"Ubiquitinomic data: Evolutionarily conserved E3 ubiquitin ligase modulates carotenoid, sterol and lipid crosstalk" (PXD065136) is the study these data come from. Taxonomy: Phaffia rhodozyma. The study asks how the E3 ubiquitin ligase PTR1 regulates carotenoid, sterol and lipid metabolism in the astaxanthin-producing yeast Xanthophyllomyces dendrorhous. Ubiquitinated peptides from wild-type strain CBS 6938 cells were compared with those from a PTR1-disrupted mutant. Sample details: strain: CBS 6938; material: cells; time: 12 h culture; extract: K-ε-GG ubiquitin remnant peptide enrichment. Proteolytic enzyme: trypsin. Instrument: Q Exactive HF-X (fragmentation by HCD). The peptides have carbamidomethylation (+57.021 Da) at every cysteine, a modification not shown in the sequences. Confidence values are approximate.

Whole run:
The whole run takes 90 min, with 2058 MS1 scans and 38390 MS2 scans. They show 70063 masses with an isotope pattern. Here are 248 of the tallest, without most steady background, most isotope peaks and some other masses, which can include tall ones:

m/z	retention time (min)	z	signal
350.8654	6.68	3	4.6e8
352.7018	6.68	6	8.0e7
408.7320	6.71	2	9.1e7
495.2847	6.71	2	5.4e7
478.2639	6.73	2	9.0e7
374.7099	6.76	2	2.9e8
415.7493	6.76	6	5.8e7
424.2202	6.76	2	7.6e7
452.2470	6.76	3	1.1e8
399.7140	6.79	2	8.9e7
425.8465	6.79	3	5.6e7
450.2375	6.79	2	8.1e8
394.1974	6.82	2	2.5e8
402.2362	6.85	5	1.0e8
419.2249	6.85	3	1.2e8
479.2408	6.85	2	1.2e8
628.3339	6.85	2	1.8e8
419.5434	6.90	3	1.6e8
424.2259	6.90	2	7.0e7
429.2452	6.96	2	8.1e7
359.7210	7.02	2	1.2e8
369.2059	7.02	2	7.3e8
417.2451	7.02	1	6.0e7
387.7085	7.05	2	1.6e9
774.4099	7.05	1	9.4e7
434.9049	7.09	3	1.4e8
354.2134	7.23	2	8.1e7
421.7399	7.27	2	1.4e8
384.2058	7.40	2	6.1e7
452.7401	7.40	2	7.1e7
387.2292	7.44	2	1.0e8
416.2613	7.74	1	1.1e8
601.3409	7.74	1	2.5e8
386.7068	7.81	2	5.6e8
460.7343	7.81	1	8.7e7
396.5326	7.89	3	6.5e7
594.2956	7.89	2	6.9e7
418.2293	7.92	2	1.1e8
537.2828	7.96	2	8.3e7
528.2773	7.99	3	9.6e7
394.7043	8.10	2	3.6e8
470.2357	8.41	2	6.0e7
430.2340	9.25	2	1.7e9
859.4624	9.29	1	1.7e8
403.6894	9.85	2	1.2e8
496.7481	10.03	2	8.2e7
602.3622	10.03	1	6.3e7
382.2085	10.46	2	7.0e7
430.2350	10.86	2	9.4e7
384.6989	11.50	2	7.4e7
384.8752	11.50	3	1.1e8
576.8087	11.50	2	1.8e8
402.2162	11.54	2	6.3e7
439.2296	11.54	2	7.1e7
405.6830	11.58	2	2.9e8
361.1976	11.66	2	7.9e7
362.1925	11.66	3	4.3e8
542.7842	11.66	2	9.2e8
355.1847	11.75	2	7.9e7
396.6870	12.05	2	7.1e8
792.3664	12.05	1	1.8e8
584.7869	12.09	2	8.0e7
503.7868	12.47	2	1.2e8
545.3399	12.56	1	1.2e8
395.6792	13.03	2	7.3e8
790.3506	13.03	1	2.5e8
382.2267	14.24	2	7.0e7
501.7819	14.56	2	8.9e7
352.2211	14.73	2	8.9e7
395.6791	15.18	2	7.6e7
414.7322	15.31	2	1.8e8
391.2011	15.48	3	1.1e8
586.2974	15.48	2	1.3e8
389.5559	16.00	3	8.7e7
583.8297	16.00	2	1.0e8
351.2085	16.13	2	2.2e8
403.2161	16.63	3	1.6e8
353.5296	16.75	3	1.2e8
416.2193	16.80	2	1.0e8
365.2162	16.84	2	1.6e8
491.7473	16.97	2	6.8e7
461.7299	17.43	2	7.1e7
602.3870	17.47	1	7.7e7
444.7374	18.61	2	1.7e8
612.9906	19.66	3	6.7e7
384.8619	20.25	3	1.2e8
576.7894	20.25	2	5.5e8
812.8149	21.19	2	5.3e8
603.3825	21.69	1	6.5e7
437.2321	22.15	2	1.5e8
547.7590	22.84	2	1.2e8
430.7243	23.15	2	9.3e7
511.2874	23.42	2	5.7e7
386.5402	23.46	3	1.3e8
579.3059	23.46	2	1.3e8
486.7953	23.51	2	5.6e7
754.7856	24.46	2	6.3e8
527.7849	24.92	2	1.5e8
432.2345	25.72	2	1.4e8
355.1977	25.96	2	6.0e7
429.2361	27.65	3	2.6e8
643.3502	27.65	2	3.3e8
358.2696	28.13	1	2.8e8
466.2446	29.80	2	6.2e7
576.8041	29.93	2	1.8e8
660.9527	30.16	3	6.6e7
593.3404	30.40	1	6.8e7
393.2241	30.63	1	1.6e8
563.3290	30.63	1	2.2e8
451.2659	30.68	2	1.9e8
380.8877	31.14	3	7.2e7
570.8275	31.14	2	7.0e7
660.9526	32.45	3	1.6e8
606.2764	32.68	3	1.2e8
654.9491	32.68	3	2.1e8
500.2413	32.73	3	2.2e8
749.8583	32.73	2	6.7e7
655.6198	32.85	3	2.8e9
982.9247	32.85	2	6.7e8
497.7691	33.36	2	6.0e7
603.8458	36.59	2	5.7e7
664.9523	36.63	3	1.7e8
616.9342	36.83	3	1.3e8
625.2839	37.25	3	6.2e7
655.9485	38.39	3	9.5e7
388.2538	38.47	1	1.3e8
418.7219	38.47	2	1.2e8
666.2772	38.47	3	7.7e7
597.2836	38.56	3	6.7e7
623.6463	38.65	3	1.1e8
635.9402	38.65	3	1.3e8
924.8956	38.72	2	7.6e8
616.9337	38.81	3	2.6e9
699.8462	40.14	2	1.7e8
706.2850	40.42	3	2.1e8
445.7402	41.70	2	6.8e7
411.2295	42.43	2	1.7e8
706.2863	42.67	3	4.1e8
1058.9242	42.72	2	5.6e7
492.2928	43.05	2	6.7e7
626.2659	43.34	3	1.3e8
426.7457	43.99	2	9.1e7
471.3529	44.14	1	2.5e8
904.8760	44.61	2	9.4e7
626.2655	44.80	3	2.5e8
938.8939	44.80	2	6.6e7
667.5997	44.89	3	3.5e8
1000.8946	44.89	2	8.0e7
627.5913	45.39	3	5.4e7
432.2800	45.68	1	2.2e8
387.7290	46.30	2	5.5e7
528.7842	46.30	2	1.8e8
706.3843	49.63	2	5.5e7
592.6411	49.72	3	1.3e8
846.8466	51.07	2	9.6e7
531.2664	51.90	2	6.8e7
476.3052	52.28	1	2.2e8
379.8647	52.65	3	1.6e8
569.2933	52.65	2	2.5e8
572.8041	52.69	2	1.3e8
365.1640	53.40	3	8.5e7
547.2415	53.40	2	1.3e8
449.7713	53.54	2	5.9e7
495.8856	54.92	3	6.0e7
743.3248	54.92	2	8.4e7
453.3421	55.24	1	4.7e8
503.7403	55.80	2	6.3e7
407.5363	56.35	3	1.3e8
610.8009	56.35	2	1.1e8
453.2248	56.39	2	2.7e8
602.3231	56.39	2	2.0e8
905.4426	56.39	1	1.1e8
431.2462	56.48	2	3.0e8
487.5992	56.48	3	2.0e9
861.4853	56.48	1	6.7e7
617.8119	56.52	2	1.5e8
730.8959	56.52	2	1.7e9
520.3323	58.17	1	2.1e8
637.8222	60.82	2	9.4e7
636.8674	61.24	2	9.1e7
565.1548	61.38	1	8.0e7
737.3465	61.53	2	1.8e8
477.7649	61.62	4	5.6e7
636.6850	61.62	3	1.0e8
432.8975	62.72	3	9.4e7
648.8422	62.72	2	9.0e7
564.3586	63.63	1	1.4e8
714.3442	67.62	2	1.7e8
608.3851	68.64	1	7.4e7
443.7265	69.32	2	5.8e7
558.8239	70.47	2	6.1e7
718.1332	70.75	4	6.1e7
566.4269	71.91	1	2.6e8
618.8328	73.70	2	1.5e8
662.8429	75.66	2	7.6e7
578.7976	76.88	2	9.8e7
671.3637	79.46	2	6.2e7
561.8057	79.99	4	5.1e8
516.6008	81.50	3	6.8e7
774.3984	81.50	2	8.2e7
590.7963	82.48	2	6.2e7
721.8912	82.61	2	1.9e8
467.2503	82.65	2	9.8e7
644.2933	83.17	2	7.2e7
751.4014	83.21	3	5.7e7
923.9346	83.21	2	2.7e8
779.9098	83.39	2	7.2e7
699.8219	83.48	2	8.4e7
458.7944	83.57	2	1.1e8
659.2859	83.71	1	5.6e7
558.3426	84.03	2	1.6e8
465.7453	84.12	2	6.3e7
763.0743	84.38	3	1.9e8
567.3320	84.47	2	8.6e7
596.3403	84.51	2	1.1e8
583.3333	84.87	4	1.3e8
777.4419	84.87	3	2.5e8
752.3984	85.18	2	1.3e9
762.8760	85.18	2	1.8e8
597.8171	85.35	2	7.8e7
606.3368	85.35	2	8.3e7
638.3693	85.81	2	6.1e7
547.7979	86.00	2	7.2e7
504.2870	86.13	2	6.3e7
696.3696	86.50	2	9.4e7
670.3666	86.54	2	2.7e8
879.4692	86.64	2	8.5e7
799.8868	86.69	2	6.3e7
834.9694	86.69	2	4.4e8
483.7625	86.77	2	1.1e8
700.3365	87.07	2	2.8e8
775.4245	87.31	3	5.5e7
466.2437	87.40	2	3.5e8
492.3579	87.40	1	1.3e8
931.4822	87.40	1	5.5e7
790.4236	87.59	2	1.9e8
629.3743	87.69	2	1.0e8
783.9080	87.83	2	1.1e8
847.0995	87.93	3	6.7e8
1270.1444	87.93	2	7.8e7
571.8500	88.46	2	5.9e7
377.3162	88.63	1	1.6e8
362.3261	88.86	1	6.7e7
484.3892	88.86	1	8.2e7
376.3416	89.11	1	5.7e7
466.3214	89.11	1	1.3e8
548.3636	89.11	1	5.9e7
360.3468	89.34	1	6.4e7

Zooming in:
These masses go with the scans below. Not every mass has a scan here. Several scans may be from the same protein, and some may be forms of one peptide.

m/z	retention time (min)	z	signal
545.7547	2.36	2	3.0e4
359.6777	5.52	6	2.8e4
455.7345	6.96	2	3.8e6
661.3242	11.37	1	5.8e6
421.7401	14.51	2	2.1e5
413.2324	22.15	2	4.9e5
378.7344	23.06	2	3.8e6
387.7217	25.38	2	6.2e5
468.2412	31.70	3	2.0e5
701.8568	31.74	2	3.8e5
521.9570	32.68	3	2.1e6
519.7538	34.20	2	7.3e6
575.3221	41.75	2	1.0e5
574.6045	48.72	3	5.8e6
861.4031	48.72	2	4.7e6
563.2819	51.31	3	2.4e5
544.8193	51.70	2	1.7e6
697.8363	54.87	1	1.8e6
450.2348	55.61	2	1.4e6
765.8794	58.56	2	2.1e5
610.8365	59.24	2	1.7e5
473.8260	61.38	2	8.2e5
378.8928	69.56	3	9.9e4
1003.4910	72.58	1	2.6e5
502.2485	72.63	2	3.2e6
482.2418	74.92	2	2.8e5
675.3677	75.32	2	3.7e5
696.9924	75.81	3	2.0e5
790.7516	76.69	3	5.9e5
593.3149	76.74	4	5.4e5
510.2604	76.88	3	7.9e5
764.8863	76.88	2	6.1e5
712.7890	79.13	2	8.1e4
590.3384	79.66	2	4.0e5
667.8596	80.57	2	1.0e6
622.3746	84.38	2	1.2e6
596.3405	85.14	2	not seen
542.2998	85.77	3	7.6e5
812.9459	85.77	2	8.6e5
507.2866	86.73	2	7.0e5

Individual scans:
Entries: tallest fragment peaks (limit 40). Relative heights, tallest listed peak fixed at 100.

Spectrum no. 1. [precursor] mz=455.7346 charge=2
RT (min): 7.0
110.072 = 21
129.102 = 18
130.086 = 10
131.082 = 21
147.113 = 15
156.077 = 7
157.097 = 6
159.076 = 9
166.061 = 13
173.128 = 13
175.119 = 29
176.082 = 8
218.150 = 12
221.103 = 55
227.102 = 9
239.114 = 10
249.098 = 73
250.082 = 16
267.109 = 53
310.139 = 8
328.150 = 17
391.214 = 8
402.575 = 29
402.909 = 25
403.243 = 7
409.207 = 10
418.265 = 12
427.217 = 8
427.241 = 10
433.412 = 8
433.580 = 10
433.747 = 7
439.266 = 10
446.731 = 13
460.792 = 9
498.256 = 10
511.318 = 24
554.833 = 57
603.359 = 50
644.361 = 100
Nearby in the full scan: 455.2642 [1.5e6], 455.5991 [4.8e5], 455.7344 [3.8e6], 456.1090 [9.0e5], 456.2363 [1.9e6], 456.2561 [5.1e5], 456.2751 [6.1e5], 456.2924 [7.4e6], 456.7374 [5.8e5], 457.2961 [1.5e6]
Top hit: EHPETVAK (99%)
Protein: Mitochondrial outer membrane protein OM14 C-terminal domain-containing protein (A0A0F7SME8, Phaffia rhodozyma)
What each peak is: [(644.36, "y6"), (249.10, "b2-H2O"), (267.11, "b2"), (110.07, "imm H"), (129.10, "y1-H2O"), (328.15, "int. PET"), (147.11, "y1"), (446.73, "precursor-H2O++"), (218.15, "y2"), (418.27, "y4"), (130.09, "y1-NH3"), (239.11, "a2"), (498.26, "int. PETVA"), (310.14, "int. PET-H2O"), (427.22, "int. PETV"), (391.21, "y7++")]

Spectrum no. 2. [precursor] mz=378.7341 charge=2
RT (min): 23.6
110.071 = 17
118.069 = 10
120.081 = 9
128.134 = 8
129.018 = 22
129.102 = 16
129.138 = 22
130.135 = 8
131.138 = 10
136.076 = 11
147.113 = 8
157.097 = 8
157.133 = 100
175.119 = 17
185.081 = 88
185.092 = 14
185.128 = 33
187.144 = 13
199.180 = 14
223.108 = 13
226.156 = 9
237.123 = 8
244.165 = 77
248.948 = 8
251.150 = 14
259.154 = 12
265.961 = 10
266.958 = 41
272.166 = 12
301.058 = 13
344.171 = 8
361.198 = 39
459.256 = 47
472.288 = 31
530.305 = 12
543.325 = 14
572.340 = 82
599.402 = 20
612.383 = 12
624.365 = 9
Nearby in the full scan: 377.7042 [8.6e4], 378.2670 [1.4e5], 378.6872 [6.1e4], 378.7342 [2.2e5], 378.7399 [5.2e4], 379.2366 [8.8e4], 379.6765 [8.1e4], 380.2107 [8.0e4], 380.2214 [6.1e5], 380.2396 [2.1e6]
Top hit: ALISQPK (70%); or another sequence or form (30%)
Protein: Mitochondrial outer membrane protein OM14 C-terminal domain-containing protein (A0A0F7SME8, Phaffia rhodozyma), if the peptide is right
What each peak is: [(157.13, "a2"), (572.34, "y5"), (244.17, "y2"), (459.26, "y4"), (185.13, "b2"), (129.10, "y1-H2O"), (226.16, "y2-H2O"), (147.11, "y1")]

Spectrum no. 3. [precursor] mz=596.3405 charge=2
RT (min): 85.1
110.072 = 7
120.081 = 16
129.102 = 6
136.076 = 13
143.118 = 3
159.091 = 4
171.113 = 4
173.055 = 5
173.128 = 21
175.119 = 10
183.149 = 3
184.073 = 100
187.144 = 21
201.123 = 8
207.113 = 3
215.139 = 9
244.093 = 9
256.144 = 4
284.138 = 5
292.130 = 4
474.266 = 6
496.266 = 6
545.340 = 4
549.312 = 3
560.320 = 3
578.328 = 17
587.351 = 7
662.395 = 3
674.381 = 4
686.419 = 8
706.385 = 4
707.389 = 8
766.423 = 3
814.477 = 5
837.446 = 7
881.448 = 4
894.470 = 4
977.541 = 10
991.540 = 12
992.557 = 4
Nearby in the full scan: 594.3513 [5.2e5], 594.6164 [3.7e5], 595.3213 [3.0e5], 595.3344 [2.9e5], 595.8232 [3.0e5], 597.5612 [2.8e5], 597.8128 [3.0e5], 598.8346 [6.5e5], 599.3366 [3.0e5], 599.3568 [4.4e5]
Top hit: TLYQVLGLER (95%)
Protein: Dnaj homolog subfamily a member mitochondrial-like (A0A0F7SFT7, Phaffia rhodozyma)
What each peak is: [(187.14, "a2"), (136.08, "imm Y"), (977.54, "y8"), (175.12, "y1"), (215.14, "b2"), (686.42, "y6"), (587.35, "y5"), (474.27, "y4"), (814.48, "y7")]

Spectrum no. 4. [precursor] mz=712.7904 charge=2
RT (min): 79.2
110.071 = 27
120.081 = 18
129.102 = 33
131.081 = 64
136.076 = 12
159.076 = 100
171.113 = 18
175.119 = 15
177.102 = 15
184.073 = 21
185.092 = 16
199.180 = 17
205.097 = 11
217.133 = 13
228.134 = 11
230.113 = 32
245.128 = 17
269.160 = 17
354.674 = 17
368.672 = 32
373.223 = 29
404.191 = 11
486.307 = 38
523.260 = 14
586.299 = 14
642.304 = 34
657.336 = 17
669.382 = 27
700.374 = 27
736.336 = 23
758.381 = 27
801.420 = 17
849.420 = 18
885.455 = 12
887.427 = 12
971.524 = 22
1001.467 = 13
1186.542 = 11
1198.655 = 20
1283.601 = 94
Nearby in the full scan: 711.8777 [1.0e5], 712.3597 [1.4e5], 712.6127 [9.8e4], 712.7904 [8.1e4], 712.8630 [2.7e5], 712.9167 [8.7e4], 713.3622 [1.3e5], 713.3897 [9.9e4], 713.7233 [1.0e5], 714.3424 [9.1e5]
Top hit: no confident match

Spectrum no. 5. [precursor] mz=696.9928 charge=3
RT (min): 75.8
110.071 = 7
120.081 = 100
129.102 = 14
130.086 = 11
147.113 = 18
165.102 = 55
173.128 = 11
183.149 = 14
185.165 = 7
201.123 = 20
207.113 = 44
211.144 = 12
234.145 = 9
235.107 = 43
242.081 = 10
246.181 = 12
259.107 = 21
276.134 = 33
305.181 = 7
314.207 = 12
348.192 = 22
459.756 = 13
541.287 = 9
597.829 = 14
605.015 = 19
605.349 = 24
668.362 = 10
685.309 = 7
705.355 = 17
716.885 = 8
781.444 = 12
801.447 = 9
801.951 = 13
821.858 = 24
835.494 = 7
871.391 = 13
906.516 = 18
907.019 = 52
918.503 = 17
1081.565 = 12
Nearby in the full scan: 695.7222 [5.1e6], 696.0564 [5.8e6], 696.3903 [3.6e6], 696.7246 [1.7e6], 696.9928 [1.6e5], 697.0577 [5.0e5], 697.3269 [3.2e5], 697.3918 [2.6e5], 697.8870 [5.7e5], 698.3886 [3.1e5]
Top hit: SFLVSADMGHAMHPNFAEK (90%)
Protein: aspartyl aminopeptidase (A0A0F7SKP4, Phaffia rhodozyma)
What each peak is: [(120.08, "imm F"), (207.11, "a2"), (235.11, "b2"), (821.86, "y15++"), (348.19, "b3"), (147.11, "y1"), (705.36, "y6"), (129.10, "y1-H2O"), (871.39, "y16++"), (130.09, "y1-NH3"), (110.07, "imm H"), (685.31, "y12++")]
Probably co-isolated: SLLYHLSYIASK (2+), giving b2 201.12, y2 234.15, y3 305.18, b3 314.21, y6 668.36, y7 781.44, y8 918.50, y9 1081.57

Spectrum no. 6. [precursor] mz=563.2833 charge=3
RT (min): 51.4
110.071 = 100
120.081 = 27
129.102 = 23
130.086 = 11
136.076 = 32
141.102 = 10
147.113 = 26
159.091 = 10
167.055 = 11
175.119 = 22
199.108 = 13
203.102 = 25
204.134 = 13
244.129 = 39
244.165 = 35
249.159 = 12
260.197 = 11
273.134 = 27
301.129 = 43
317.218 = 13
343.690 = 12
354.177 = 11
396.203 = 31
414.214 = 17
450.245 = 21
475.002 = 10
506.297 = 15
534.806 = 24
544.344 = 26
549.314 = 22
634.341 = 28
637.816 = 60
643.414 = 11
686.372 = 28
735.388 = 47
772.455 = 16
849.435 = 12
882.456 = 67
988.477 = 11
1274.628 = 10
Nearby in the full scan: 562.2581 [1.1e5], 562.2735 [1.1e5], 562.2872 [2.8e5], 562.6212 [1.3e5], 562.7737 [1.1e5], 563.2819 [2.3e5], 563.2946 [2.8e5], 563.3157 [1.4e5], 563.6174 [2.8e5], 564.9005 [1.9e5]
Top hit: HYIPAEQYHVFQR (99%)
Protein: Endopolyphosphatase (A0A0F7STR1, Phaffia rhodozyma)
What each peak is: [(110.07, "imm H"), (637.82, "y10++"), (301.13, "b2"), (136.08, "imm Y"), (396.20, "b3-H2O"), (686.37, "y5"), (273.13, "a2"), (120.08, "imm F"), (549.31, "y4"), (175.12, "y1"), (450.25, "y3"), (414.21, "b3"), (849.44, "y6"), (343.69, "y5++"), (1274.63, "y10")]
Probably co-isolated: SGVFTSTELGK (2+), giving y1 147.11, y2 204.13, b3 244.13, y3 317.22, y6 634.34, y7 735.39, y8 882.46

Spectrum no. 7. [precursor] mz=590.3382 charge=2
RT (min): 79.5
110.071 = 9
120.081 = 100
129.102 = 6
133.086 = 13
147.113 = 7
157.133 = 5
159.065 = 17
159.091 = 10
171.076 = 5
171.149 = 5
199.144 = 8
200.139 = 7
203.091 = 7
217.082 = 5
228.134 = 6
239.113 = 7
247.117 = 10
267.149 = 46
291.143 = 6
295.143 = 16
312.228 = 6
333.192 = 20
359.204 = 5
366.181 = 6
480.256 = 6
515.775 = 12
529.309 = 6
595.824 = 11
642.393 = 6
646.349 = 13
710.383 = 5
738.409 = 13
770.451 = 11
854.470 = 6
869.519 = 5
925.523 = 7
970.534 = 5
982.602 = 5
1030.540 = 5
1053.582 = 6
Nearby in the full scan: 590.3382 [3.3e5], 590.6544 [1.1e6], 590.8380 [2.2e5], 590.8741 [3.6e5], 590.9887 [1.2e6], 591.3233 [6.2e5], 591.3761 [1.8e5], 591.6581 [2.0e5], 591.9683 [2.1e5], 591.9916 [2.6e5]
Top hit: unidentified
Seems to contain ions of: VVLVQLAVPSR (2+), giving b2 199.14, b3 312.23, y3 359.20, y5 529.31, y6 642.39, y7 770.45, y8 869.52, y9 982.60

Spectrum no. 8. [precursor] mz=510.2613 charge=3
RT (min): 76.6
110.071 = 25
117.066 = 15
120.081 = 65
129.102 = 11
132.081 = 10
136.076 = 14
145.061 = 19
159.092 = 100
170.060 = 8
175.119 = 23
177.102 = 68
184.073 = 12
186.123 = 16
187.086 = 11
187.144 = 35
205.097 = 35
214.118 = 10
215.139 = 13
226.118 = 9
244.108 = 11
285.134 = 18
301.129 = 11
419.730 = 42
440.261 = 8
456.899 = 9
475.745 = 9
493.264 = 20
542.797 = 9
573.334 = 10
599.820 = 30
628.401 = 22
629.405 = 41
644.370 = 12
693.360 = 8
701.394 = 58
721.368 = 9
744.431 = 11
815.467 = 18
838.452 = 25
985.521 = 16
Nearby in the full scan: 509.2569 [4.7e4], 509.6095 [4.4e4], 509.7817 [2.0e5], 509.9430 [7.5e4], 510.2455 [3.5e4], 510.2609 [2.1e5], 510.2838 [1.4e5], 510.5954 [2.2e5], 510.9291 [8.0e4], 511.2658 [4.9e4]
Top hit: SGWNVFHGAGEVIR (99%)
Protein: Uncharacterized protein (A0A0F7SKN7, Phaffia rhodozyma)
What each peak is: [(159.09, "imm W"), (120.08, "imm F"), (701.39, "y7"), (419.73, "y8++"), (599.82, "y11++"), (110.07, "imm H"), (838.45, "y8"), (175.12, "y1"), (493.26, "y9++"), (145.06, "b2"), (285.13, "int. FH"), (186.12, "int. NV-CO"), (985.52, "y9"), (117.07, "a2"), (644.37, "y6"), (301.13, "int. WN"), (244.11, "int. GW"), (573.33, "y5"), (214.12, "int. NV"), (542.80, "y10++"), (721.37, "y13++")]

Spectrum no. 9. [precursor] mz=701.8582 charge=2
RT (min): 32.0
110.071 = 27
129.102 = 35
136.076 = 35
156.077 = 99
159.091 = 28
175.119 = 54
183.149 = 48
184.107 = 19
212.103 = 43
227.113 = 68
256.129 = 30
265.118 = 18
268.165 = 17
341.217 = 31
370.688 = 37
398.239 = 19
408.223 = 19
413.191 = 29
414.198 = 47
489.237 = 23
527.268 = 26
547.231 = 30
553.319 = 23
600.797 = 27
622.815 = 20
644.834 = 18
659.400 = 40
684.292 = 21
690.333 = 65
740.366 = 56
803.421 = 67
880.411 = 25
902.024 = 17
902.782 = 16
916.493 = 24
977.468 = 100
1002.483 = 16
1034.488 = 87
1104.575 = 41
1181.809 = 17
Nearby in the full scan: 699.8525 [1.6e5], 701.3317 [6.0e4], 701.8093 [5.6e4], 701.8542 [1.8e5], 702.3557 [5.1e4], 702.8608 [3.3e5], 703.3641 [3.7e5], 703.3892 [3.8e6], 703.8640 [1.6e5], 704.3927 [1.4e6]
Top hit: NPSSTIIYSQHR (99%)
Protein: Copii-coated vesicle protein (A0A0F7SGG6, Phaffia rhodozyma)
What each peak is: [(803.42, "y6"), (690.33, "y5"), (175.12, "y1"), (212.10, "b2"), (1104.58, "y9"), (136.08, "imm Y"), (110.07, "imm H"), (527.27, "y4"), (916.49, "y7"), (184.11, "a2"), (644.83, "y11++")]

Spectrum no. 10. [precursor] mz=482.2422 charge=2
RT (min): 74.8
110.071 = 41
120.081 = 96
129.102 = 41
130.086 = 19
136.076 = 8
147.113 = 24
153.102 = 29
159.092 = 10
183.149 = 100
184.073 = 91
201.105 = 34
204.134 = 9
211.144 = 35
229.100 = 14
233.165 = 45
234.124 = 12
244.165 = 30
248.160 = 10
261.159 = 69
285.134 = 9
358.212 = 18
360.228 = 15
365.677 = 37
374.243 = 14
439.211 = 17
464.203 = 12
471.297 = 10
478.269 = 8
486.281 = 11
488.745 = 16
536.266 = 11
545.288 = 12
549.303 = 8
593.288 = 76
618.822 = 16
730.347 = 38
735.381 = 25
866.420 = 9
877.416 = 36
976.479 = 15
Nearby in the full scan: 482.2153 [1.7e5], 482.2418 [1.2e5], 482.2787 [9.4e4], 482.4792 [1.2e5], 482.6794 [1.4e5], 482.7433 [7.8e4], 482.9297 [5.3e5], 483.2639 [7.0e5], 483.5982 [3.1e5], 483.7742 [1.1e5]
Top hit: PMWASFPK (99%)
Protein: Urease (A0A0F7SI33, Phaffia rhodozyma)
What each peak is: [(120.08, "imm F"), (129.10, "y1-H2O"), (201.11, "a2"), (244.17, "y2"), (735.38, "y6"), (147.11, "y1"), (130.09, "y1-NH3"), (229.10, "b2"), (159.09, "imm W"), (866.42, "y7"), (478.27, "y4"), (549.30, "y5")]

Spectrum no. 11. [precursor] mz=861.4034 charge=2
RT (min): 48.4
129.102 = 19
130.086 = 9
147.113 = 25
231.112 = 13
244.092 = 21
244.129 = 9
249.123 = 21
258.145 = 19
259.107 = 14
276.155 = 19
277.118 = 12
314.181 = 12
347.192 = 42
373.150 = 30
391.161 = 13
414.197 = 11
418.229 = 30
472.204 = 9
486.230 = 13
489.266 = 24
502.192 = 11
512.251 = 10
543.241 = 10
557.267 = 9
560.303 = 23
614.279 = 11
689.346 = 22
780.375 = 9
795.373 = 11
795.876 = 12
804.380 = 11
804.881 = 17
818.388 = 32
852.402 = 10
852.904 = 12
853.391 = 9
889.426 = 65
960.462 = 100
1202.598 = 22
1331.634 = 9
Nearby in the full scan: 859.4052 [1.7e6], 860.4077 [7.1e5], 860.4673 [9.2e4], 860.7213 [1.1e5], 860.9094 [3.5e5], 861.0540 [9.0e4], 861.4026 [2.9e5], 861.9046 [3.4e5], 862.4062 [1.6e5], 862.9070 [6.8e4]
Top hit: EFNEK(gg)AAEEAAAAEK (99%)
Protein: Mitochondrial outer membrane protein OM14 C-terminal domain-containing protein (A0A0F7SME8, Phaffia rhodozyma)
What each peak is: [(960.46, "y10"), (889.43, "y9"), (347.19, "y3"), (818.39, "y8"), (418.23, "y4"), (373.15, "b3-H2O"), (147.11, "y1"), (489.27, "y5"), (560.30, "y6"), (689.35, "y7"), (1202.60, "y11"), (244.09, "int. NE"), (249.12, "a2"), (129.10, "y1-H2O"), (276.16, "y2"), (258.15, "y2-H2O"), (259.11, "b2-H2O"), (486.23, "int. NEK(gg)"), (391.16, "b3"), (277.12, "b2"), (314.18, "int. K(gg)A"), (852.90, "precursor-H2O++ isotope"), (502.19, "b4-H2O"), (852.40, "precursor-H2O++"), (130.09, "y1-NH3"), (557.27, "int. NEK(gg)A"), (1331.63, "y12")]

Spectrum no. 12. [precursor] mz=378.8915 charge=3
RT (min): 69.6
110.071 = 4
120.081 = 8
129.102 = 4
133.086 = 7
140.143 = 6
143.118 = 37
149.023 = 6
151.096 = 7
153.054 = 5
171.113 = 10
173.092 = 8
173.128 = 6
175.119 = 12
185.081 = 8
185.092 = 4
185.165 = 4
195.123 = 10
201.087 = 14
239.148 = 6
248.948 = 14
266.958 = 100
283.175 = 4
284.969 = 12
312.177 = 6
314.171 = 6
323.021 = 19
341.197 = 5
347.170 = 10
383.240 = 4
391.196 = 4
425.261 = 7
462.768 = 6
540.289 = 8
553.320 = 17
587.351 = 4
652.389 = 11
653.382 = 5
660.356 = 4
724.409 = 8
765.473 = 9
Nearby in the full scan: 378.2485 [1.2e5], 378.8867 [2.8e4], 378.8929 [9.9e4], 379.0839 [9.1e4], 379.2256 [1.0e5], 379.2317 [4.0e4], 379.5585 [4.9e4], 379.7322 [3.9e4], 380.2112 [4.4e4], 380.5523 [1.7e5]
Top hit: IPSLAIHLDR (90%)
Protein: aspartyl aminopeptidase (A0A0F7SKP4, Phaffia rhodozyma)
What each peak is: [(175.12, "y1"), (540.29, "y4"), (724.41, "y6"), (462.77, "y8++"), (341.20, "y9+++"), (110.07, "imm H")]

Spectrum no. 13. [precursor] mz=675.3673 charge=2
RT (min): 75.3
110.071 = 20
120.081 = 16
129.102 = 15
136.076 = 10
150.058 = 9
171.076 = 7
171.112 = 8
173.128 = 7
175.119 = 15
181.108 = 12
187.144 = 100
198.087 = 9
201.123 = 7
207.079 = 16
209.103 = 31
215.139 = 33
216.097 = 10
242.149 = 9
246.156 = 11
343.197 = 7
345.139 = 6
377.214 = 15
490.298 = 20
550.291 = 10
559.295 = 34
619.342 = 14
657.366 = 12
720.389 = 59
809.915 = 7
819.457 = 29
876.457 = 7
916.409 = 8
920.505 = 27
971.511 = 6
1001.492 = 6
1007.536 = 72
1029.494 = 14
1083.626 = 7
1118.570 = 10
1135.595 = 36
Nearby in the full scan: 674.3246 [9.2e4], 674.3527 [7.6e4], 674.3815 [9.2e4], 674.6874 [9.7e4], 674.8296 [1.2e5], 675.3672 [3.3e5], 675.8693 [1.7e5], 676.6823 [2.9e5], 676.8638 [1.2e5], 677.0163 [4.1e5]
Top hit: TLQSTVTELTTR (99%)
Protein: Uncharacterized protein (A0A0F7SX64, Phaffia rhodozyma)
What each peak is: [(187.14, "a2"), (1007.54, "y9"), (720.39, "y6"), (1135.60, "y10"), (559.30, "y10-H2O++"), (215.14, "b2"), (819.46, "y7"), (920.51, "y8"), (490.30, "y4"), (377.21, "y3"), (175.12, "y1"), (619.34, "y5"), (216.10, "int. QS"), (1118.57, "y10-NH3"), (242.15, "int. LQ"), (198.09, "int. QS-H2O"), (343.20, "b3"), (173.13, "int. TV-CO"), (201.12, "int. TV")]

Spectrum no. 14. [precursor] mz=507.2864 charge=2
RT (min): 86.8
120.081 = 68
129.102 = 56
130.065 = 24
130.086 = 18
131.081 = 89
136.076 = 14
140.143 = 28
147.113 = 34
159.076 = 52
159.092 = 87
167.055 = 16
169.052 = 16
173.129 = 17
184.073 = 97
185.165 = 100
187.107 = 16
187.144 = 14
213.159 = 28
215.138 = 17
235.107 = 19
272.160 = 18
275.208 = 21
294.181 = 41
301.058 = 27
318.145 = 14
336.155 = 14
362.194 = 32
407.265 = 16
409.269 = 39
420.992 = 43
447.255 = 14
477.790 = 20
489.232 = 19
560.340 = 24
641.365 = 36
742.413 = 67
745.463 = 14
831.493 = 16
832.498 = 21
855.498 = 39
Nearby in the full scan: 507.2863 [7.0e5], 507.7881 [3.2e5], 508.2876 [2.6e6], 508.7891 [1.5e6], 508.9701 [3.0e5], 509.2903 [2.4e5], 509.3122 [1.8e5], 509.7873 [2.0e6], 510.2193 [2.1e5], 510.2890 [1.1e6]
Top hit: SALTSFLFK (99%)
Protein: Glycosyltransferase, DXD sugar-binding motif (A0A0F7SSD3, Phaffia rhodozyma)
What each peak is: [(131.08, "a2"), (120.08, "imm F"), (742.41, "y6"), (129.10, "y1-H2O"), (159.08, "b2"), (294.18, "y2"), (855.50, "y7"), (641.37, "y5"), (147.11, "y1"), (130.09, "y1-NH3"), (272.16, "b3"), (407.27, "y3"), (318.15, "int. TSF-H2O"), (336.16, "int. TSF")]

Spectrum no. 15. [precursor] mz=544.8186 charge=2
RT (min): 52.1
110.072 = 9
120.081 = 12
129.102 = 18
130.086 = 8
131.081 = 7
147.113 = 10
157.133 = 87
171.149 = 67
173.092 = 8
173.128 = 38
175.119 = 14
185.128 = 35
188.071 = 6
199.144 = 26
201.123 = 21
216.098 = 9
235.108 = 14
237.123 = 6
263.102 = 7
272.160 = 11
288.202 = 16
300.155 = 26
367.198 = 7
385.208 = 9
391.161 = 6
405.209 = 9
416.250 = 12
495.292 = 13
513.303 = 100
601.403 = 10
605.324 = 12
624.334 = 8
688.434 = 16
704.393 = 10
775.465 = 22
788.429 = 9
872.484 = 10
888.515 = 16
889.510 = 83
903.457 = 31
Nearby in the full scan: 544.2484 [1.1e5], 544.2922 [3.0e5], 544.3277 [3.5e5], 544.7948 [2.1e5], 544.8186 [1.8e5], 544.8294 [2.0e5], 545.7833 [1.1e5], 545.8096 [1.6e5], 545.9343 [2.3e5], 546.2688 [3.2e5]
Top hit: TVALVSISGNK (99%)
Protein: Urease (A0A0F7SI33, Phaffia rhodozyma)
What each peak is: [(173.13, "a2"), (201.12, "b2"), (129.10, "y1-H2O"), (888.52, "y9"), (605.32, "y6"), (272.16, "b3"), (704.39, "y7"), (147.11, "y1"), (405.21, "y4"), (130.09, "y1-NH3")]
Probably co-isolated: VVNSSSIILR (2+), giving y1 175.12, b2 199.14, y2 288.20, y5 601.40, y6 688.43, y7 775.47, y8 889.51

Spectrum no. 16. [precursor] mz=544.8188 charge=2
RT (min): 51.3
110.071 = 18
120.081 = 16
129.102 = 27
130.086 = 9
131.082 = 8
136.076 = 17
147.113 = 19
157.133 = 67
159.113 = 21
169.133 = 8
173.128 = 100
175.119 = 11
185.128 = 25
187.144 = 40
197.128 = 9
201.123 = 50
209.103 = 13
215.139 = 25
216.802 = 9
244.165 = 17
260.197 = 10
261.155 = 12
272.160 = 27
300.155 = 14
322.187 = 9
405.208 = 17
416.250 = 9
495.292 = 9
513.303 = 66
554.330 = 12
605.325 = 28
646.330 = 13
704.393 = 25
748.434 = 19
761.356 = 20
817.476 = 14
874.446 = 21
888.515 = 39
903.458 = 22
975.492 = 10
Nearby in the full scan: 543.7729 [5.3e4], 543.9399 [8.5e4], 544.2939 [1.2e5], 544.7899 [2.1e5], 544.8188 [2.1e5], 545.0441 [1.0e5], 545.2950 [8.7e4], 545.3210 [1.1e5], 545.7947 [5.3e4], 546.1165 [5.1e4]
Same precursor as scan 15. The peaks in common include that scan's b2, b3, y1, y4, y6, y7 and y9.
Top hit: TVALVSISGNK (99%)
Protein: Urease (A0A0F7SI33, Phaffia rhodozyma)
What each peak is: [(173.13, "a2"), (201.12, "b2"), (888.52, "y9"), (605.33, "y6"), (129.10, "y1-H2O"), (272.16, "b3"), (704.39, "y7"), (147.11, "y1"), (244.17, "a3"), (405.21, "y4"), (817.48, "y8"), (261.16, "y2"), (130.09, "y1-NH3")]

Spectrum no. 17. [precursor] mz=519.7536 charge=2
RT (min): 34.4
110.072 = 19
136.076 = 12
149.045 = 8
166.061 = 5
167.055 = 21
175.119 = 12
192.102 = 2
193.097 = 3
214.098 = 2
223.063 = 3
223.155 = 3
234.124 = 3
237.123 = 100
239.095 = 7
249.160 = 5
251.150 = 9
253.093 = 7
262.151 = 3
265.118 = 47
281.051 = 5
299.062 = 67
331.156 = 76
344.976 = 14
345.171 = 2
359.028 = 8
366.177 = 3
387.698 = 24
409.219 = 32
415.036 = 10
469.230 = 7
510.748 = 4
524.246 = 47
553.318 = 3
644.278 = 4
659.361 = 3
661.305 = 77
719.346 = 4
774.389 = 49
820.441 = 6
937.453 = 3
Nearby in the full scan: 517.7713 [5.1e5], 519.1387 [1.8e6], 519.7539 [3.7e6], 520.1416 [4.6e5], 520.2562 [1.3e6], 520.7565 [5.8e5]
Top hit: TYIHDFSR (99%)
Protein: Mitochondrial outer membrane protein OM14 C-terminal domain-containing protein (A0A0F7SME8, Phaffia rhodozyma)
What each peak is: [(237.12, "a2"), (661.31, "y5"), (331.16, "y5++"), (774.39, "y6"), (265.12, "b2"), (524.25, "y4"), (409.22, "y3"), (387.70, "y6++"), (110.07, "imm H"), (136.08, "imm Y"), (175.12, "y1"), (251.15, "int. IH"), (253.09, "int. HD"), (469.23, "y7++"), (644.28, "y5-NH3"), (510.75, "precursor-H2O++"), (262.15, "y2"), (223.16, "int. IH-CO"), (937.45, "y7"), (366.18, "int. IHD")]

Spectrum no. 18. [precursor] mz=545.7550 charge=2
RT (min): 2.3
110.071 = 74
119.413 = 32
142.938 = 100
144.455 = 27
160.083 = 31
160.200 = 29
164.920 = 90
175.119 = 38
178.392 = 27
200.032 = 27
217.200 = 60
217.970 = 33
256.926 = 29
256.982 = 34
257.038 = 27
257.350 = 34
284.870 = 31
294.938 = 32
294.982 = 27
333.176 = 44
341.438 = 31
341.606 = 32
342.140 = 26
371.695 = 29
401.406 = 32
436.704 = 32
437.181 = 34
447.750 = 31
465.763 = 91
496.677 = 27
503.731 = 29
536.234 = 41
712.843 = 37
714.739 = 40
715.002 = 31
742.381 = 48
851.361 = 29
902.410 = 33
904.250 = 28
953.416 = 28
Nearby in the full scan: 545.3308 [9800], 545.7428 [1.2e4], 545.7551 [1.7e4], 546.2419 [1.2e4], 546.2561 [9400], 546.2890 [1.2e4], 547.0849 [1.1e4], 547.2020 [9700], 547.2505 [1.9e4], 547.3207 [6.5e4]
Top hit: no confident match

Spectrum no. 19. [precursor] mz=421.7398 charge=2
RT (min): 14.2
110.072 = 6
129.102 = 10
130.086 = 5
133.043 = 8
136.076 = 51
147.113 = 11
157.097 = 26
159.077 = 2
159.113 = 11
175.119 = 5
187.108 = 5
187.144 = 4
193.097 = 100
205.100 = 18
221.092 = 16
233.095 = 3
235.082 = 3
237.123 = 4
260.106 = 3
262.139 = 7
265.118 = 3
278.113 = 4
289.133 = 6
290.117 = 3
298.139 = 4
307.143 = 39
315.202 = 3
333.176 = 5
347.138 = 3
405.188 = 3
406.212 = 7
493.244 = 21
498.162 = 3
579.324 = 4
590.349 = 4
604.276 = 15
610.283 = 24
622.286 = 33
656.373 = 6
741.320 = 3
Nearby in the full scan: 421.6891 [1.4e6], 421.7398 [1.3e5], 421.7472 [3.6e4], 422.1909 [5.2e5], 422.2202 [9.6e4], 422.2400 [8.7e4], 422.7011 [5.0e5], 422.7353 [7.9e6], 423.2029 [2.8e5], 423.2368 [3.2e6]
Top hit: SVAVGNPAK (90%)
Protein: Maltose o-acetyltransferase (A0A0F7SPN8, Phaffia rhodozyma)
What each peak is: [(147.11, "y1"), (159.11, "a2"), (129.10, "y1-H2O"), (656.37, "y7"), (130.09, "y1-NH3"), (187.11, "b2"), (315.20, "y3")]

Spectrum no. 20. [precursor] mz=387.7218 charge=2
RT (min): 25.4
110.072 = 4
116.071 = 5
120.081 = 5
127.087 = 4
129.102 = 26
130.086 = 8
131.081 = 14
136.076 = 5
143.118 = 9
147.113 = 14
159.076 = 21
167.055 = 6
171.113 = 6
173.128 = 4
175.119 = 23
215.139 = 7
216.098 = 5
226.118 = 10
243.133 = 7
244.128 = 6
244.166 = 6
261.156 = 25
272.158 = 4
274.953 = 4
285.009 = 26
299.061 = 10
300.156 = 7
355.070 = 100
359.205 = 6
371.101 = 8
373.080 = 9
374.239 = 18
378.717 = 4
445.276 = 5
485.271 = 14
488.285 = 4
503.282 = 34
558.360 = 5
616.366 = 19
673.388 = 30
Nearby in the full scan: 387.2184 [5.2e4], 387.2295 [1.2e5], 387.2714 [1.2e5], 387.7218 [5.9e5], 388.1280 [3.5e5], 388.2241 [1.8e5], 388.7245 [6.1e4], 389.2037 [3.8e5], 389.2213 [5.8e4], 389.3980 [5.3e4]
Top hit: TGIELNK (99%)
Protein: Urease (A0A0F7SI33, Phaffia rhodozyma)
What each peak is: [(503.28, "y4"), (673.39, "y6"), (129.10, "y1-H2O"), (261.16, "y2"), (159.08, "b2"), (616.37, "y5"), (374.24, "y3"), (131.08, "a2"), (147.11, "y1"), (485.27, "y4-H2O"), (143.12, "int. GI-CO"), (130.09, "y1-NH3"), (243.13, "int. IE"), (215.14, "int. IE-CO"), (300.16, "int. GIE"), (171.11, "int. GI"), (244.17, "a3"), (244.13, "y2-NH3"), (272.16, "b3"), (378.72, "precursor-H2O++")]

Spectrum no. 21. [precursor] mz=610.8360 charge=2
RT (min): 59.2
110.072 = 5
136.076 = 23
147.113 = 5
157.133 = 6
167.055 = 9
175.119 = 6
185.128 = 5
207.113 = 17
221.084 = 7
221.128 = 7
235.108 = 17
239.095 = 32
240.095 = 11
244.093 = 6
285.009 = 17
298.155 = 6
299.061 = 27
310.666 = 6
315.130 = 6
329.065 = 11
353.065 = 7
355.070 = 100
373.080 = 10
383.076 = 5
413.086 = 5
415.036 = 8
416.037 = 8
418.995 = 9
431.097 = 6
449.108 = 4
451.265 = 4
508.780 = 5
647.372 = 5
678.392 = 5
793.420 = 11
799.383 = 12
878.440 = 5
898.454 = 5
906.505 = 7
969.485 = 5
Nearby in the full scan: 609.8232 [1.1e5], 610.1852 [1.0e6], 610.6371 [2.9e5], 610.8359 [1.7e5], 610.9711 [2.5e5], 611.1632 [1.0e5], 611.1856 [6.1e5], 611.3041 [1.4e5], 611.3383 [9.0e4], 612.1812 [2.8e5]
Top hit: VSQLDQVYIR (90%)
Protein: Small nuclear ribonucleoprotein Sm D3 (A0A0F7SWS0, Phaffia rhodozyma)
What each peak is: [(136.08, "imm Y"), (793.42, "y6"), (906.51, "y7"), (175.12, "y1"), (508.78, "y8-H2O++"), (678.39, "y5"), (451.27, "y3")]

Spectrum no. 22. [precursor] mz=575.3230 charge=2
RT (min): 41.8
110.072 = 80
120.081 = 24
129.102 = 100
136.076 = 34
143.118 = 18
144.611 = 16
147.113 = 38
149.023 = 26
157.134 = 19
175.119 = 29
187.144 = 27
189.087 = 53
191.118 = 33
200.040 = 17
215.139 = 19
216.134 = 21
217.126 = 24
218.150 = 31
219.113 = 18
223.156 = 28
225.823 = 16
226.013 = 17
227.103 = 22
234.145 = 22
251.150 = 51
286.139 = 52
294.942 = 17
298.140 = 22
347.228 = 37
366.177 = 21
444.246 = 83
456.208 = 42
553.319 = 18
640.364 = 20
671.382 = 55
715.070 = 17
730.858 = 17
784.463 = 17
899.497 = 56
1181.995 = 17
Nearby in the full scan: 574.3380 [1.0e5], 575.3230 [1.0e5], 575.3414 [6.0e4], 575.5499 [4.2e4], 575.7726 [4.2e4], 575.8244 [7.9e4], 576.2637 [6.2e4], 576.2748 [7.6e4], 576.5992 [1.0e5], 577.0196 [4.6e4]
Top hit: HLDIPAGTAVR (80%); or another sequence or form (20%)
Protein: Urease (A0A0F7SI33, Phaffia rhodozyma), if the peptide is right
What each peak is: [(110.07, "imm H"), (899.50, "y9"), (671.38, "y7"), (251.15, "b2"), (175.12, "y1"), (223.16, "a2"), (366.18, "b3"), (784.46, "y8")]

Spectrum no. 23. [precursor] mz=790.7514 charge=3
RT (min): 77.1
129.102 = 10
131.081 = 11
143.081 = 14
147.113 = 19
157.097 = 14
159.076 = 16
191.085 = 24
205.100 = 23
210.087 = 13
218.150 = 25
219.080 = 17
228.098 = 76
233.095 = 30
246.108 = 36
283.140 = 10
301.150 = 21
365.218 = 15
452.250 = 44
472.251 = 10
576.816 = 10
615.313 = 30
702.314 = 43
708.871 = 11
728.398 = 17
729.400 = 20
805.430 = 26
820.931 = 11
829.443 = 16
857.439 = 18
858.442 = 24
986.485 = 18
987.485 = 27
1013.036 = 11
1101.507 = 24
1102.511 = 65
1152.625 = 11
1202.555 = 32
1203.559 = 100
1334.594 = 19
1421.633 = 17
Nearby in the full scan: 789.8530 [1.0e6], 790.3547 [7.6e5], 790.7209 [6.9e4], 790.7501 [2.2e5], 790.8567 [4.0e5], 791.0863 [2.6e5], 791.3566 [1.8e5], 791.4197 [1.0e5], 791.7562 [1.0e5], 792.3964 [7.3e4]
Top hit: TMLGPNVQIYTPIHPVHPEAR (90%)
Protein: Maltose o-acetyltransferase (A0A0F7SPN8, Phaffia rhodozyma)
What each peak is: [(233.10, "b2"), (805.43, "y7"), (205.10, "a2"), (829.44, "y14++"), (820.93, "y14-NH3++"), (708.87, "y12++"), (1013.04, "y18++"), (1152.63, "y10"), (576.82, "y10++"), (472.25, "y4")]
Probably co-isolated: ASSMTDEELYSFAK (2+), giving y1 147.11, b2 159.08, y2 218.15, b3 246.11, y3 365.22, y4 452.25, y5 615.31, y6 728.40, y7 857.44, y8 986.49, y9 1101.51, y10 1202.56

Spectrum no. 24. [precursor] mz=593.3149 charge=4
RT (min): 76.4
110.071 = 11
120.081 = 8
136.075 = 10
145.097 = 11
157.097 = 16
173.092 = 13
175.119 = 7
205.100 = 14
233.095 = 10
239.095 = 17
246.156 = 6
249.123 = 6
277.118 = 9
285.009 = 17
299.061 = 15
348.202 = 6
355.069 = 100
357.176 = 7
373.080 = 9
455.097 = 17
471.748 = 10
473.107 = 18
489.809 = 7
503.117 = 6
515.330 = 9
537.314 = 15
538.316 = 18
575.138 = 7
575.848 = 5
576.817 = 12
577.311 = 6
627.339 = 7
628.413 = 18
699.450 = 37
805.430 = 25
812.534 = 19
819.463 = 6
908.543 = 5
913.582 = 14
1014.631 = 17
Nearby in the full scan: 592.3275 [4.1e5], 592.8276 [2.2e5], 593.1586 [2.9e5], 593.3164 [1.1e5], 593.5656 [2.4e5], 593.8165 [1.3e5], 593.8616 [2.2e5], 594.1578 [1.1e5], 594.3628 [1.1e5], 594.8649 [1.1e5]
Same neutral mass as scan 23, in a different charge state. Shared peaks include that scan's b2, y7 and y10++.
Top hit: TMLGPNVQIYTPIHPVHPEAR (90%)
Protein: Maltose o-acetyltransferase (A0A0F7SPN8, Phaffia rhodozyma)
What each peak is: [(805.43, "y7"), (205.10, "a2"), (576.82, "y10++"), (110.07, "imm H"), (233.10, "b2"), (136.08, "imm Y"), (471.75, "y8++"), (175.12, "y1"), (627.34, "y11++"), (246.16, "y2")]
Probably co-isolated: TATTLALQVIR (2+), giving b2 173.09, y4 515.33, y5 628.41, y6 699.45, y7 812.53, y8 913.58, y9 1014.63

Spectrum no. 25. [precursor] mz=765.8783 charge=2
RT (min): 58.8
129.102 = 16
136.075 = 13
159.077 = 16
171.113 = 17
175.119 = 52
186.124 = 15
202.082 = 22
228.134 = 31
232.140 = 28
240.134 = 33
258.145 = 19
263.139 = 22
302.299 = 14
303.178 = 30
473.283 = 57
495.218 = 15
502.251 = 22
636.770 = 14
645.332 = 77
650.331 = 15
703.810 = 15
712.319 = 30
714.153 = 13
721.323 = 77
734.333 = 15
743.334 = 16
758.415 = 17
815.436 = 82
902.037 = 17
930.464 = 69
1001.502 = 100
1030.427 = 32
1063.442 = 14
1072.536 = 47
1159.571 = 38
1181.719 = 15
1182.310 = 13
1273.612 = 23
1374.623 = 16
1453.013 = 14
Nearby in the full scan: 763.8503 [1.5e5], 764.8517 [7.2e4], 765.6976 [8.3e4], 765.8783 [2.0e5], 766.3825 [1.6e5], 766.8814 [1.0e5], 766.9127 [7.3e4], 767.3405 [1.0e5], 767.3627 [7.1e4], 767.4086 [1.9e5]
Top hit: GSINSAADGLGDGIAGR (99%)
Protein: Uncharacterized protein (A0A0F7SKN7, Phaffia rhodozyma)
What each peak is: [(1001.50, "y11"), (815.44, "y9"), (645.33, "y7"), (930.46, "y10"), (473.28, "y5"), (175.12, "y1"), (1072.54, "y12"), (1159.57, "y13"), (240.13, "b3-H2O"), (228.13, "int. IN"), (303.18, "y3"), (232.14, "y2"), (1273.61, "y14"), (202.08, "int. NS"), (258.15, "b3"), (171.11, "int. GL"), (758.42, "y8"), (159.08, "int. SA")]

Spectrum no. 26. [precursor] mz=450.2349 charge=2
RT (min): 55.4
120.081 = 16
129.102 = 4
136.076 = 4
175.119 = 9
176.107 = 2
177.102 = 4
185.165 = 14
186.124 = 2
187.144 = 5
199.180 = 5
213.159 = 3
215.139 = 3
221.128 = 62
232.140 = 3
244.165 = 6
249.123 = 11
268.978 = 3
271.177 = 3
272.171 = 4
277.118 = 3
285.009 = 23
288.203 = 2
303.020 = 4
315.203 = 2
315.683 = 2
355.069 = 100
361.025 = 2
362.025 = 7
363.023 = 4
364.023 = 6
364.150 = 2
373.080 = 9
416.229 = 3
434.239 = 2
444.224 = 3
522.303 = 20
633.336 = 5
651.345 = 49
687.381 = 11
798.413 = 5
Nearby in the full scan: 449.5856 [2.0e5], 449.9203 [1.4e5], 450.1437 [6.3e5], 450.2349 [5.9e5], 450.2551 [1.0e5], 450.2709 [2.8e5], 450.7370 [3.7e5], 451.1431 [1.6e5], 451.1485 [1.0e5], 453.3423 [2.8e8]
Top hit: TFEAYIR (99%)
Protein: Glycosyltransferase, DXD sugar-binding motif (A0A0F7SSD3, Phaffia rhodozyma)
What each peak is: [(221.13, "a2"), (651.35, "y5"), (522.30, "y4"), (120.08, "imm F"), (249.12, "b2"), (175.12, "y1"), (633.34, "y5-H2O"), (798.41, "y6"), (136.08, "imm Y"), (271.18, "y2-NH3"), (277.12, "int. FE"), (288.20, "y2"), (364.15, "int. EAY"), (434.24, "y3-NH3")]

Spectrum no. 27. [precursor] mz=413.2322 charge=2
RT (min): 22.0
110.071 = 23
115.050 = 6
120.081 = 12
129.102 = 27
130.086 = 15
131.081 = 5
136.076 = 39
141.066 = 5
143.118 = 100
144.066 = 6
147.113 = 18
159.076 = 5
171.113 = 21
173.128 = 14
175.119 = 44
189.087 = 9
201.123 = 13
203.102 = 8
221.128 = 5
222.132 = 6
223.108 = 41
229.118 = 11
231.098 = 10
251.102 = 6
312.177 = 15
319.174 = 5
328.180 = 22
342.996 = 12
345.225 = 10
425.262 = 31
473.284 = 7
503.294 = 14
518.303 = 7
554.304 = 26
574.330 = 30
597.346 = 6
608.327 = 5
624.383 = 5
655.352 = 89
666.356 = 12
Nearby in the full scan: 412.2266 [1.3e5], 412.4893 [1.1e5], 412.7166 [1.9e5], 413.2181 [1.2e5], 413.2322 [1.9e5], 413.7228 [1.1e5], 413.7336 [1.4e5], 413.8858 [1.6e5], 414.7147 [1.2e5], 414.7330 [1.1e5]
Top hit: GIGKDHAK (40%); or another sequence or form (60%)
Protein: DNA-directed RNA polymerases I and III subunit RPAC1 (A0A0F7SXM6, Phaffia rhodozyma), if the peptide is right
What each peak is: [(143.12, "a2"), (655.35, "y6"), (129.10, "y1-H2O"), (110.07, "imm H"), (328.18, "y6++"), (171.11, "b2"), (147.11, "y1"), (130.09, "y1-NH3"), (201.12, "y2-NH3"), (319.17, "y6-H2O++")]

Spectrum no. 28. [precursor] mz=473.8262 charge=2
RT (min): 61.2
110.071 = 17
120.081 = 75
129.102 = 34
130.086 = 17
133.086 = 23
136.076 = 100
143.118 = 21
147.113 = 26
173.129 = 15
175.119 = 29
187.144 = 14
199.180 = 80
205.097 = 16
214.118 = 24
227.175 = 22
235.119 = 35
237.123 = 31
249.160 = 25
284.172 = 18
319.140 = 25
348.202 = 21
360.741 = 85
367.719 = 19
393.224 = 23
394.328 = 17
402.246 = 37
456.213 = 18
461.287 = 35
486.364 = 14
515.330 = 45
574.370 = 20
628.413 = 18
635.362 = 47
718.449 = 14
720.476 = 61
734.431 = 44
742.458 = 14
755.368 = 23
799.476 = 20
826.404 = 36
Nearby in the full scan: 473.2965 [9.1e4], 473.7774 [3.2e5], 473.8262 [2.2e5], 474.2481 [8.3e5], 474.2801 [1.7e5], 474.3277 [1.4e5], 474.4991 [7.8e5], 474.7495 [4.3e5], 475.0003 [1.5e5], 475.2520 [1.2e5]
Top hit: LLPHIIIK (90%)
Protein: DNA-directed RNA polymerases I and III subunit RPAC1 (A0A0F7SXM6, Phaffia rhodozyma)
What each peak is: [(360.74, "y6++"), (199.18, "a2"), (720.48, "y6"), (461.29, "b4"), (129.10, "y1-H2O"), (147.11, "y1"), (227.18, "b2"), (348.20, "int. LPH"), (574.37, "b5"), (130.09, "y1-NH3"), (110.07, "imm H"), (486.36, "y4")]
Probably co-isolated: FGNLIINR (2+), giving y1 175.12, b2 205.10, b3 319.14, y3 402.25, y4 515.33, y5 628.41, y6 742.46, y7 799.48

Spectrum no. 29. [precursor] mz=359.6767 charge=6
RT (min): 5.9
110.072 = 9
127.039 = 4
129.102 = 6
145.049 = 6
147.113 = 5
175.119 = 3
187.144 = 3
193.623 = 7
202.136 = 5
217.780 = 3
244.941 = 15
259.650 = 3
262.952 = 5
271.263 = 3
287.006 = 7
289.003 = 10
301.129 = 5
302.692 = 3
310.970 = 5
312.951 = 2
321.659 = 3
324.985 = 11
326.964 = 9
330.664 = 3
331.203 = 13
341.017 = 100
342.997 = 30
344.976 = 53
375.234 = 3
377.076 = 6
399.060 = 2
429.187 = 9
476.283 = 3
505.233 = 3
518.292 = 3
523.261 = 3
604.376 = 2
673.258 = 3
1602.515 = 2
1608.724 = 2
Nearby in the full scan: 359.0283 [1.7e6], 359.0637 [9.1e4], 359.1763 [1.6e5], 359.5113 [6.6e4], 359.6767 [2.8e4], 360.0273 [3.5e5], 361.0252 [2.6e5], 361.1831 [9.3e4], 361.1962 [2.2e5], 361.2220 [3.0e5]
Top hit: none found

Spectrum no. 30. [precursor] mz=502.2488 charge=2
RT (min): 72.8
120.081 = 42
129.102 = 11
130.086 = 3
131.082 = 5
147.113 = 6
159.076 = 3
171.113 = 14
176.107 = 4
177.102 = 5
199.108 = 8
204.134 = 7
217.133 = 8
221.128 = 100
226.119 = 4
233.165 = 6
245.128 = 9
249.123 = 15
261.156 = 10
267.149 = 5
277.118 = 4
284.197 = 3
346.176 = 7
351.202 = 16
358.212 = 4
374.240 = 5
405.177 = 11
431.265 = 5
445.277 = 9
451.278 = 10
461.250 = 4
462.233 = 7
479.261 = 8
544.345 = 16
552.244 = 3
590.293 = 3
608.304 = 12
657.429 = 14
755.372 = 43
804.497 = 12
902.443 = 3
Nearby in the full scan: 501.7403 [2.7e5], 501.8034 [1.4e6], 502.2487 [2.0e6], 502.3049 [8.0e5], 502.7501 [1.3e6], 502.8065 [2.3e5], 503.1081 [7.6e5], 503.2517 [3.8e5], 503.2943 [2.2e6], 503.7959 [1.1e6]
Top hit: TFFEQFGK (99%)
Protein: aspartyl aminopeptidase (A0A0F7SKP4, Phaffia rhodozyma)
What each peak is: [(221.13, "a2"), (755.37, "y6"), (120.08, "imm F"), (351.20, "y3"), (249.12, "b2"), (608.30, "y5"), (129.10, "y1-H2O"), (405.18, "int. FEQ"), (479.26, "y4"), (462.23, "y4-NH3"), (204.13, "y2"), (147.11, "y1"), (277.12, "int. FE"), (461.25, "y4-H2O"), (590.29, "y5-H2O"), (130.09, "y1-NH3"), (902.44, "y7"), (552.24, "int. FFEQ")]
Probably co-isolated: TPFIVALNK (2+), giving b2 199.11, y2 261.16, b3 346.18, y3 374.24, y4 445.28, y5 544.35, y6 657.43, y7 804.50

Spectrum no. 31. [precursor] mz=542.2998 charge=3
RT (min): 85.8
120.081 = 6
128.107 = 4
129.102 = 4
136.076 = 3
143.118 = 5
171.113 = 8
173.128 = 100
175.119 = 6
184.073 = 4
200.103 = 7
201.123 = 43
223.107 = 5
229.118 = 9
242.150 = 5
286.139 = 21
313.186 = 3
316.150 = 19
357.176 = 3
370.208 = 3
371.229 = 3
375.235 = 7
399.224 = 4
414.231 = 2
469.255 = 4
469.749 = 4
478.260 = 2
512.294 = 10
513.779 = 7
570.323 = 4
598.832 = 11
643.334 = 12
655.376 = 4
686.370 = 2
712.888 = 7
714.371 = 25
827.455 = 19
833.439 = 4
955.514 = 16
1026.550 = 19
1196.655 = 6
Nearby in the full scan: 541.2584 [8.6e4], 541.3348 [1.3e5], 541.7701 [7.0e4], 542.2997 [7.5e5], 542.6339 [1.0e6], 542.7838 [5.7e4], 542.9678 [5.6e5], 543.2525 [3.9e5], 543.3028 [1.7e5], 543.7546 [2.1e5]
Top hit: TVDIGLAQLAMHSIR (99%)
Protein: aspartyl aminopeptidase (A0A0F7SKP4, Phaffia rhodozyma)
What each peak is: [(173.13, "a2"), (201.12, "b2"), (714.37, "y6"), (286.14, "int. DIG"), (1026.55, "y9"), (316.15, "b3"), (827.46, "y7"), (955.51, "y8"), (643.33, "y5"), (598.83, "y11++"), (512.29, "y4"), (229.12, "int. DI"), (171.11, "int. IG"), (513.78, "y9++"), (712.89, "y13++"), (200.10, "int. AQ"), (375.24, "y3"), (175.12, "y1"), (1196.66, "y11"), (242.15, "int. QL"), (143.12, "int. IG-CO"), (399.22, "int. DIGL"), (469.75, "y8-NH3++"), (469.26, "y8-H2O++"), (570.32, "y10++"), (655.38, "y12++"), (313.19, "int. LAQ"), (370.21, "int. GLAQ"), (414.23, "y7++"), (478.26, "y8++")]

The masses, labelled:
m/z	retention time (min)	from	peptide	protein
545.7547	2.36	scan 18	unknown	-
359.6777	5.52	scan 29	unknown	-
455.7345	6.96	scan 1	EHPETVAK	Mitochondrial outer membrane protein OM14 C-terminal domain-containing protein (A0A0F7SME8)
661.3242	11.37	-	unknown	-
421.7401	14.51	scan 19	SVAVGNPAK	Maltose o-acetyltransferase (A0A0F7SPN8)
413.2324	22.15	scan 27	GIGKDHAK (only a guess)	DNA-directed RNA polymerases I and III subunit RPAC1 (A0A0F7SXM6), if the peptide is right
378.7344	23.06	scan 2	ALISQPK (uncertain)	Mitochondrial outer membrane protein OM14 C-terminal domain-containing protein (A0A0F7SME8), if the peptide is right
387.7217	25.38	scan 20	TGIELNK	Urease (A0A0F7SI33)
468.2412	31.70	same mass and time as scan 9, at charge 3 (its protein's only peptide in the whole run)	NPSSTIIYSQHR	Copii-coated vesicle protein (A0A0F7SGG6) (rests on one peptide)
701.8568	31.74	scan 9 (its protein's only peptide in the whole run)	NPSSTIIYSQHR	Copii-coated vesicle protein (A0A0F7SGG6) (rests on one peptide)
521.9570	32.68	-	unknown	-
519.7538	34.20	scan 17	TYIHDFSR	Mitochondrial outer membrane protein OM14 C-terminal domain-containing protein (A0A0F7SME8)
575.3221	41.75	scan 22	HLDIPAGTAVR (uncertain)	Urease (A0A0F7SI33), if the peptide is right
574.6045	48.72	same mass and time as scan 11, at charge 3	EFNEK(gg)AAEEAAAAEK	Mitochondrial outer membrane protein OM14 C-terminal domain-containing protein (A0A0F7SME8)
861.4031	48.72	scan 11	EFNEK(gg)AAEEAAAAEK	Mitochondrial outer membrane protein OM14 C-terminal domain-containing protein (A0A0F7SME8)
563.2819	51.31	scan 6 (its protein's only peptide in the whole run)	HYIPAEQYHVFQR	Endopolyphosphatase (A0A0F7STR1) (rests on one peptide)
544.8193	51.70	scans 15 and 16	TVALVSISGNK	Urease (A0A0F7SI33)
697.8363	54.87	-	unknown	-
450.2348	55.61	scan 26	TFEAYIR	Glycosyltransferase, DXD sugar-binding motif (A0A0F7SSD3)
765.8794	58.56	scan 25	GSINSAADGLGDGIAGR	Uncharacterized protein (A0A0F7SKN7)
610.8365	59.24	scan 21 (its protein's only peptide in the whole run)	VSQLDQVYIR	Small nuclear ribonucleoprotein Sm D3 (A0A0F7SWS0) (rests on one peptide)
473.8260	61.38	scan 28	LLPHIIIK	DNA-directed RNA polymerases I and III subunit RPAC1 (A0A0F7SXM6)
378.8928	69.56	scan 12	IPSLAIHLDR	aspartyl aminopeptidase (A0A0F7SKP4)
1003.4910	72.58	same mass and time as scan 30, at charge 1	TFFEQFGK	aspartyl aminopeptidase (A0A0F7SKP4)
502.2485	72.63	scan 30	TFFEQFGK	aspartyl aminopeptidase (A0A0F7SKP4)
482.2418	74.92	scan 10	PMWASFPK	Urease (A0A0F7SI33)
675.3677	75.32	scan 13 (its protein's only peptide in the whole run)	TLQSTVTELTTR	Uncharacterized protein (A0A0F7SX64) (rests on one peptide)
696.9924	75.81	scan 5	SFLVSADMGHAMHPNFAEK	aspartyl aminopeptidase (A0A0F7SKP4)
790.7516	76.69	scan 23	TMLGPNVQIYTPIHPVHPEAR	Maltose o-acetyltransferase (A0A0F7SPN8)
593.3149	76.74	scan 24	TMLGPNVQIYTPIHPVHPEAR	Maltose o-acetyltransferase (A0A0F7SPN8)
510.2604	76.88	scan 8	SGWNVFHGAGEVIR	Uncharacterized protein (A0A0F7SKN7)
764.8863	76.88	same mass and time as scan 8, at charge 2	SGWNVFHGAGEVIR	Uncharacterized protein (A0A0F7SKN7)
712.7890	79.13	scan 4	unknown	-
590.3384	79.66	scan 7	unknown	-
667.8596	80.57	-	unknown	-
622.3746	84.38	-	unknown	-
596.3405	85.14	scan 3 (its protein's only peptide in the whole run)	TLYQVLGLER	Dnaj homolog subfamily a member mitochondrial-like (A0A0F7SFT7) (rests on one peptide)
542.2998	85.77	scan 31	TVDIGLAQLAMHSIR	aspartyl aminopeptidase (A0A0F7SKP4)
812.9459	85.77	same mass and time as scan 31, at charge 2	TVDIGLAQLAMHSIR	aspartyl aminopeptidase (A0A0F7SKP4)
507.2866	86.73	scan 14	SALTSFLFK	Glycosyltransferase, DXD sugar-binding motif (A0A0F7SSD3)

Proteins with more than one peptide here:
- Scans 1, 11 and 17: 3 peptides of Mitochondrial outer membrane protein OM14 C-terminal domain-containing protein (A0A0F7SME8, Phaffia rhodozyma). These scans cover residues 101-123 and 197-204 of its 244 residues. Scan 2 may belong here too.
- Scans 5, 12, 30 and 31: 4 peptides of aspartyl aminopeptidase (A0A0F7SKP4, Phaffia rhodozyma). These scans cover residues 164-173, 357-375, 444-458 and 475-482 of its 490 residues.
- Scans 8 and 25: 2 peptides of Uncharacterized protein (A0A0F7SKN7, Phaffia rhodozyma). These scans cover residues 29-59 of its 104 residues.
- Scans 10, 15, 16 and 20: 3 peptides of Urease (A0A0F7SI33, Phaffia rhodozyma). These scans cover residues 153-159, 220-230 and 753-760 of its 845 residues. Scan 22 may belong here too.
- Scans 14 and 26: 2 peptides of Glycosyltransferase, DXD sugar-binding motif (A0A0F7SSD3, Phaffia rhodozyma). These scans cover residues 625-633 and 836-842 of its 856 residues.
- Scans 19, 23 and 24: 2 peptides of Maltose o-acetyltransferase (A0A0F7SPN8, Phaffia rhodozyma). These scans cover residues 113-133 and 185-193 of its 211 residues.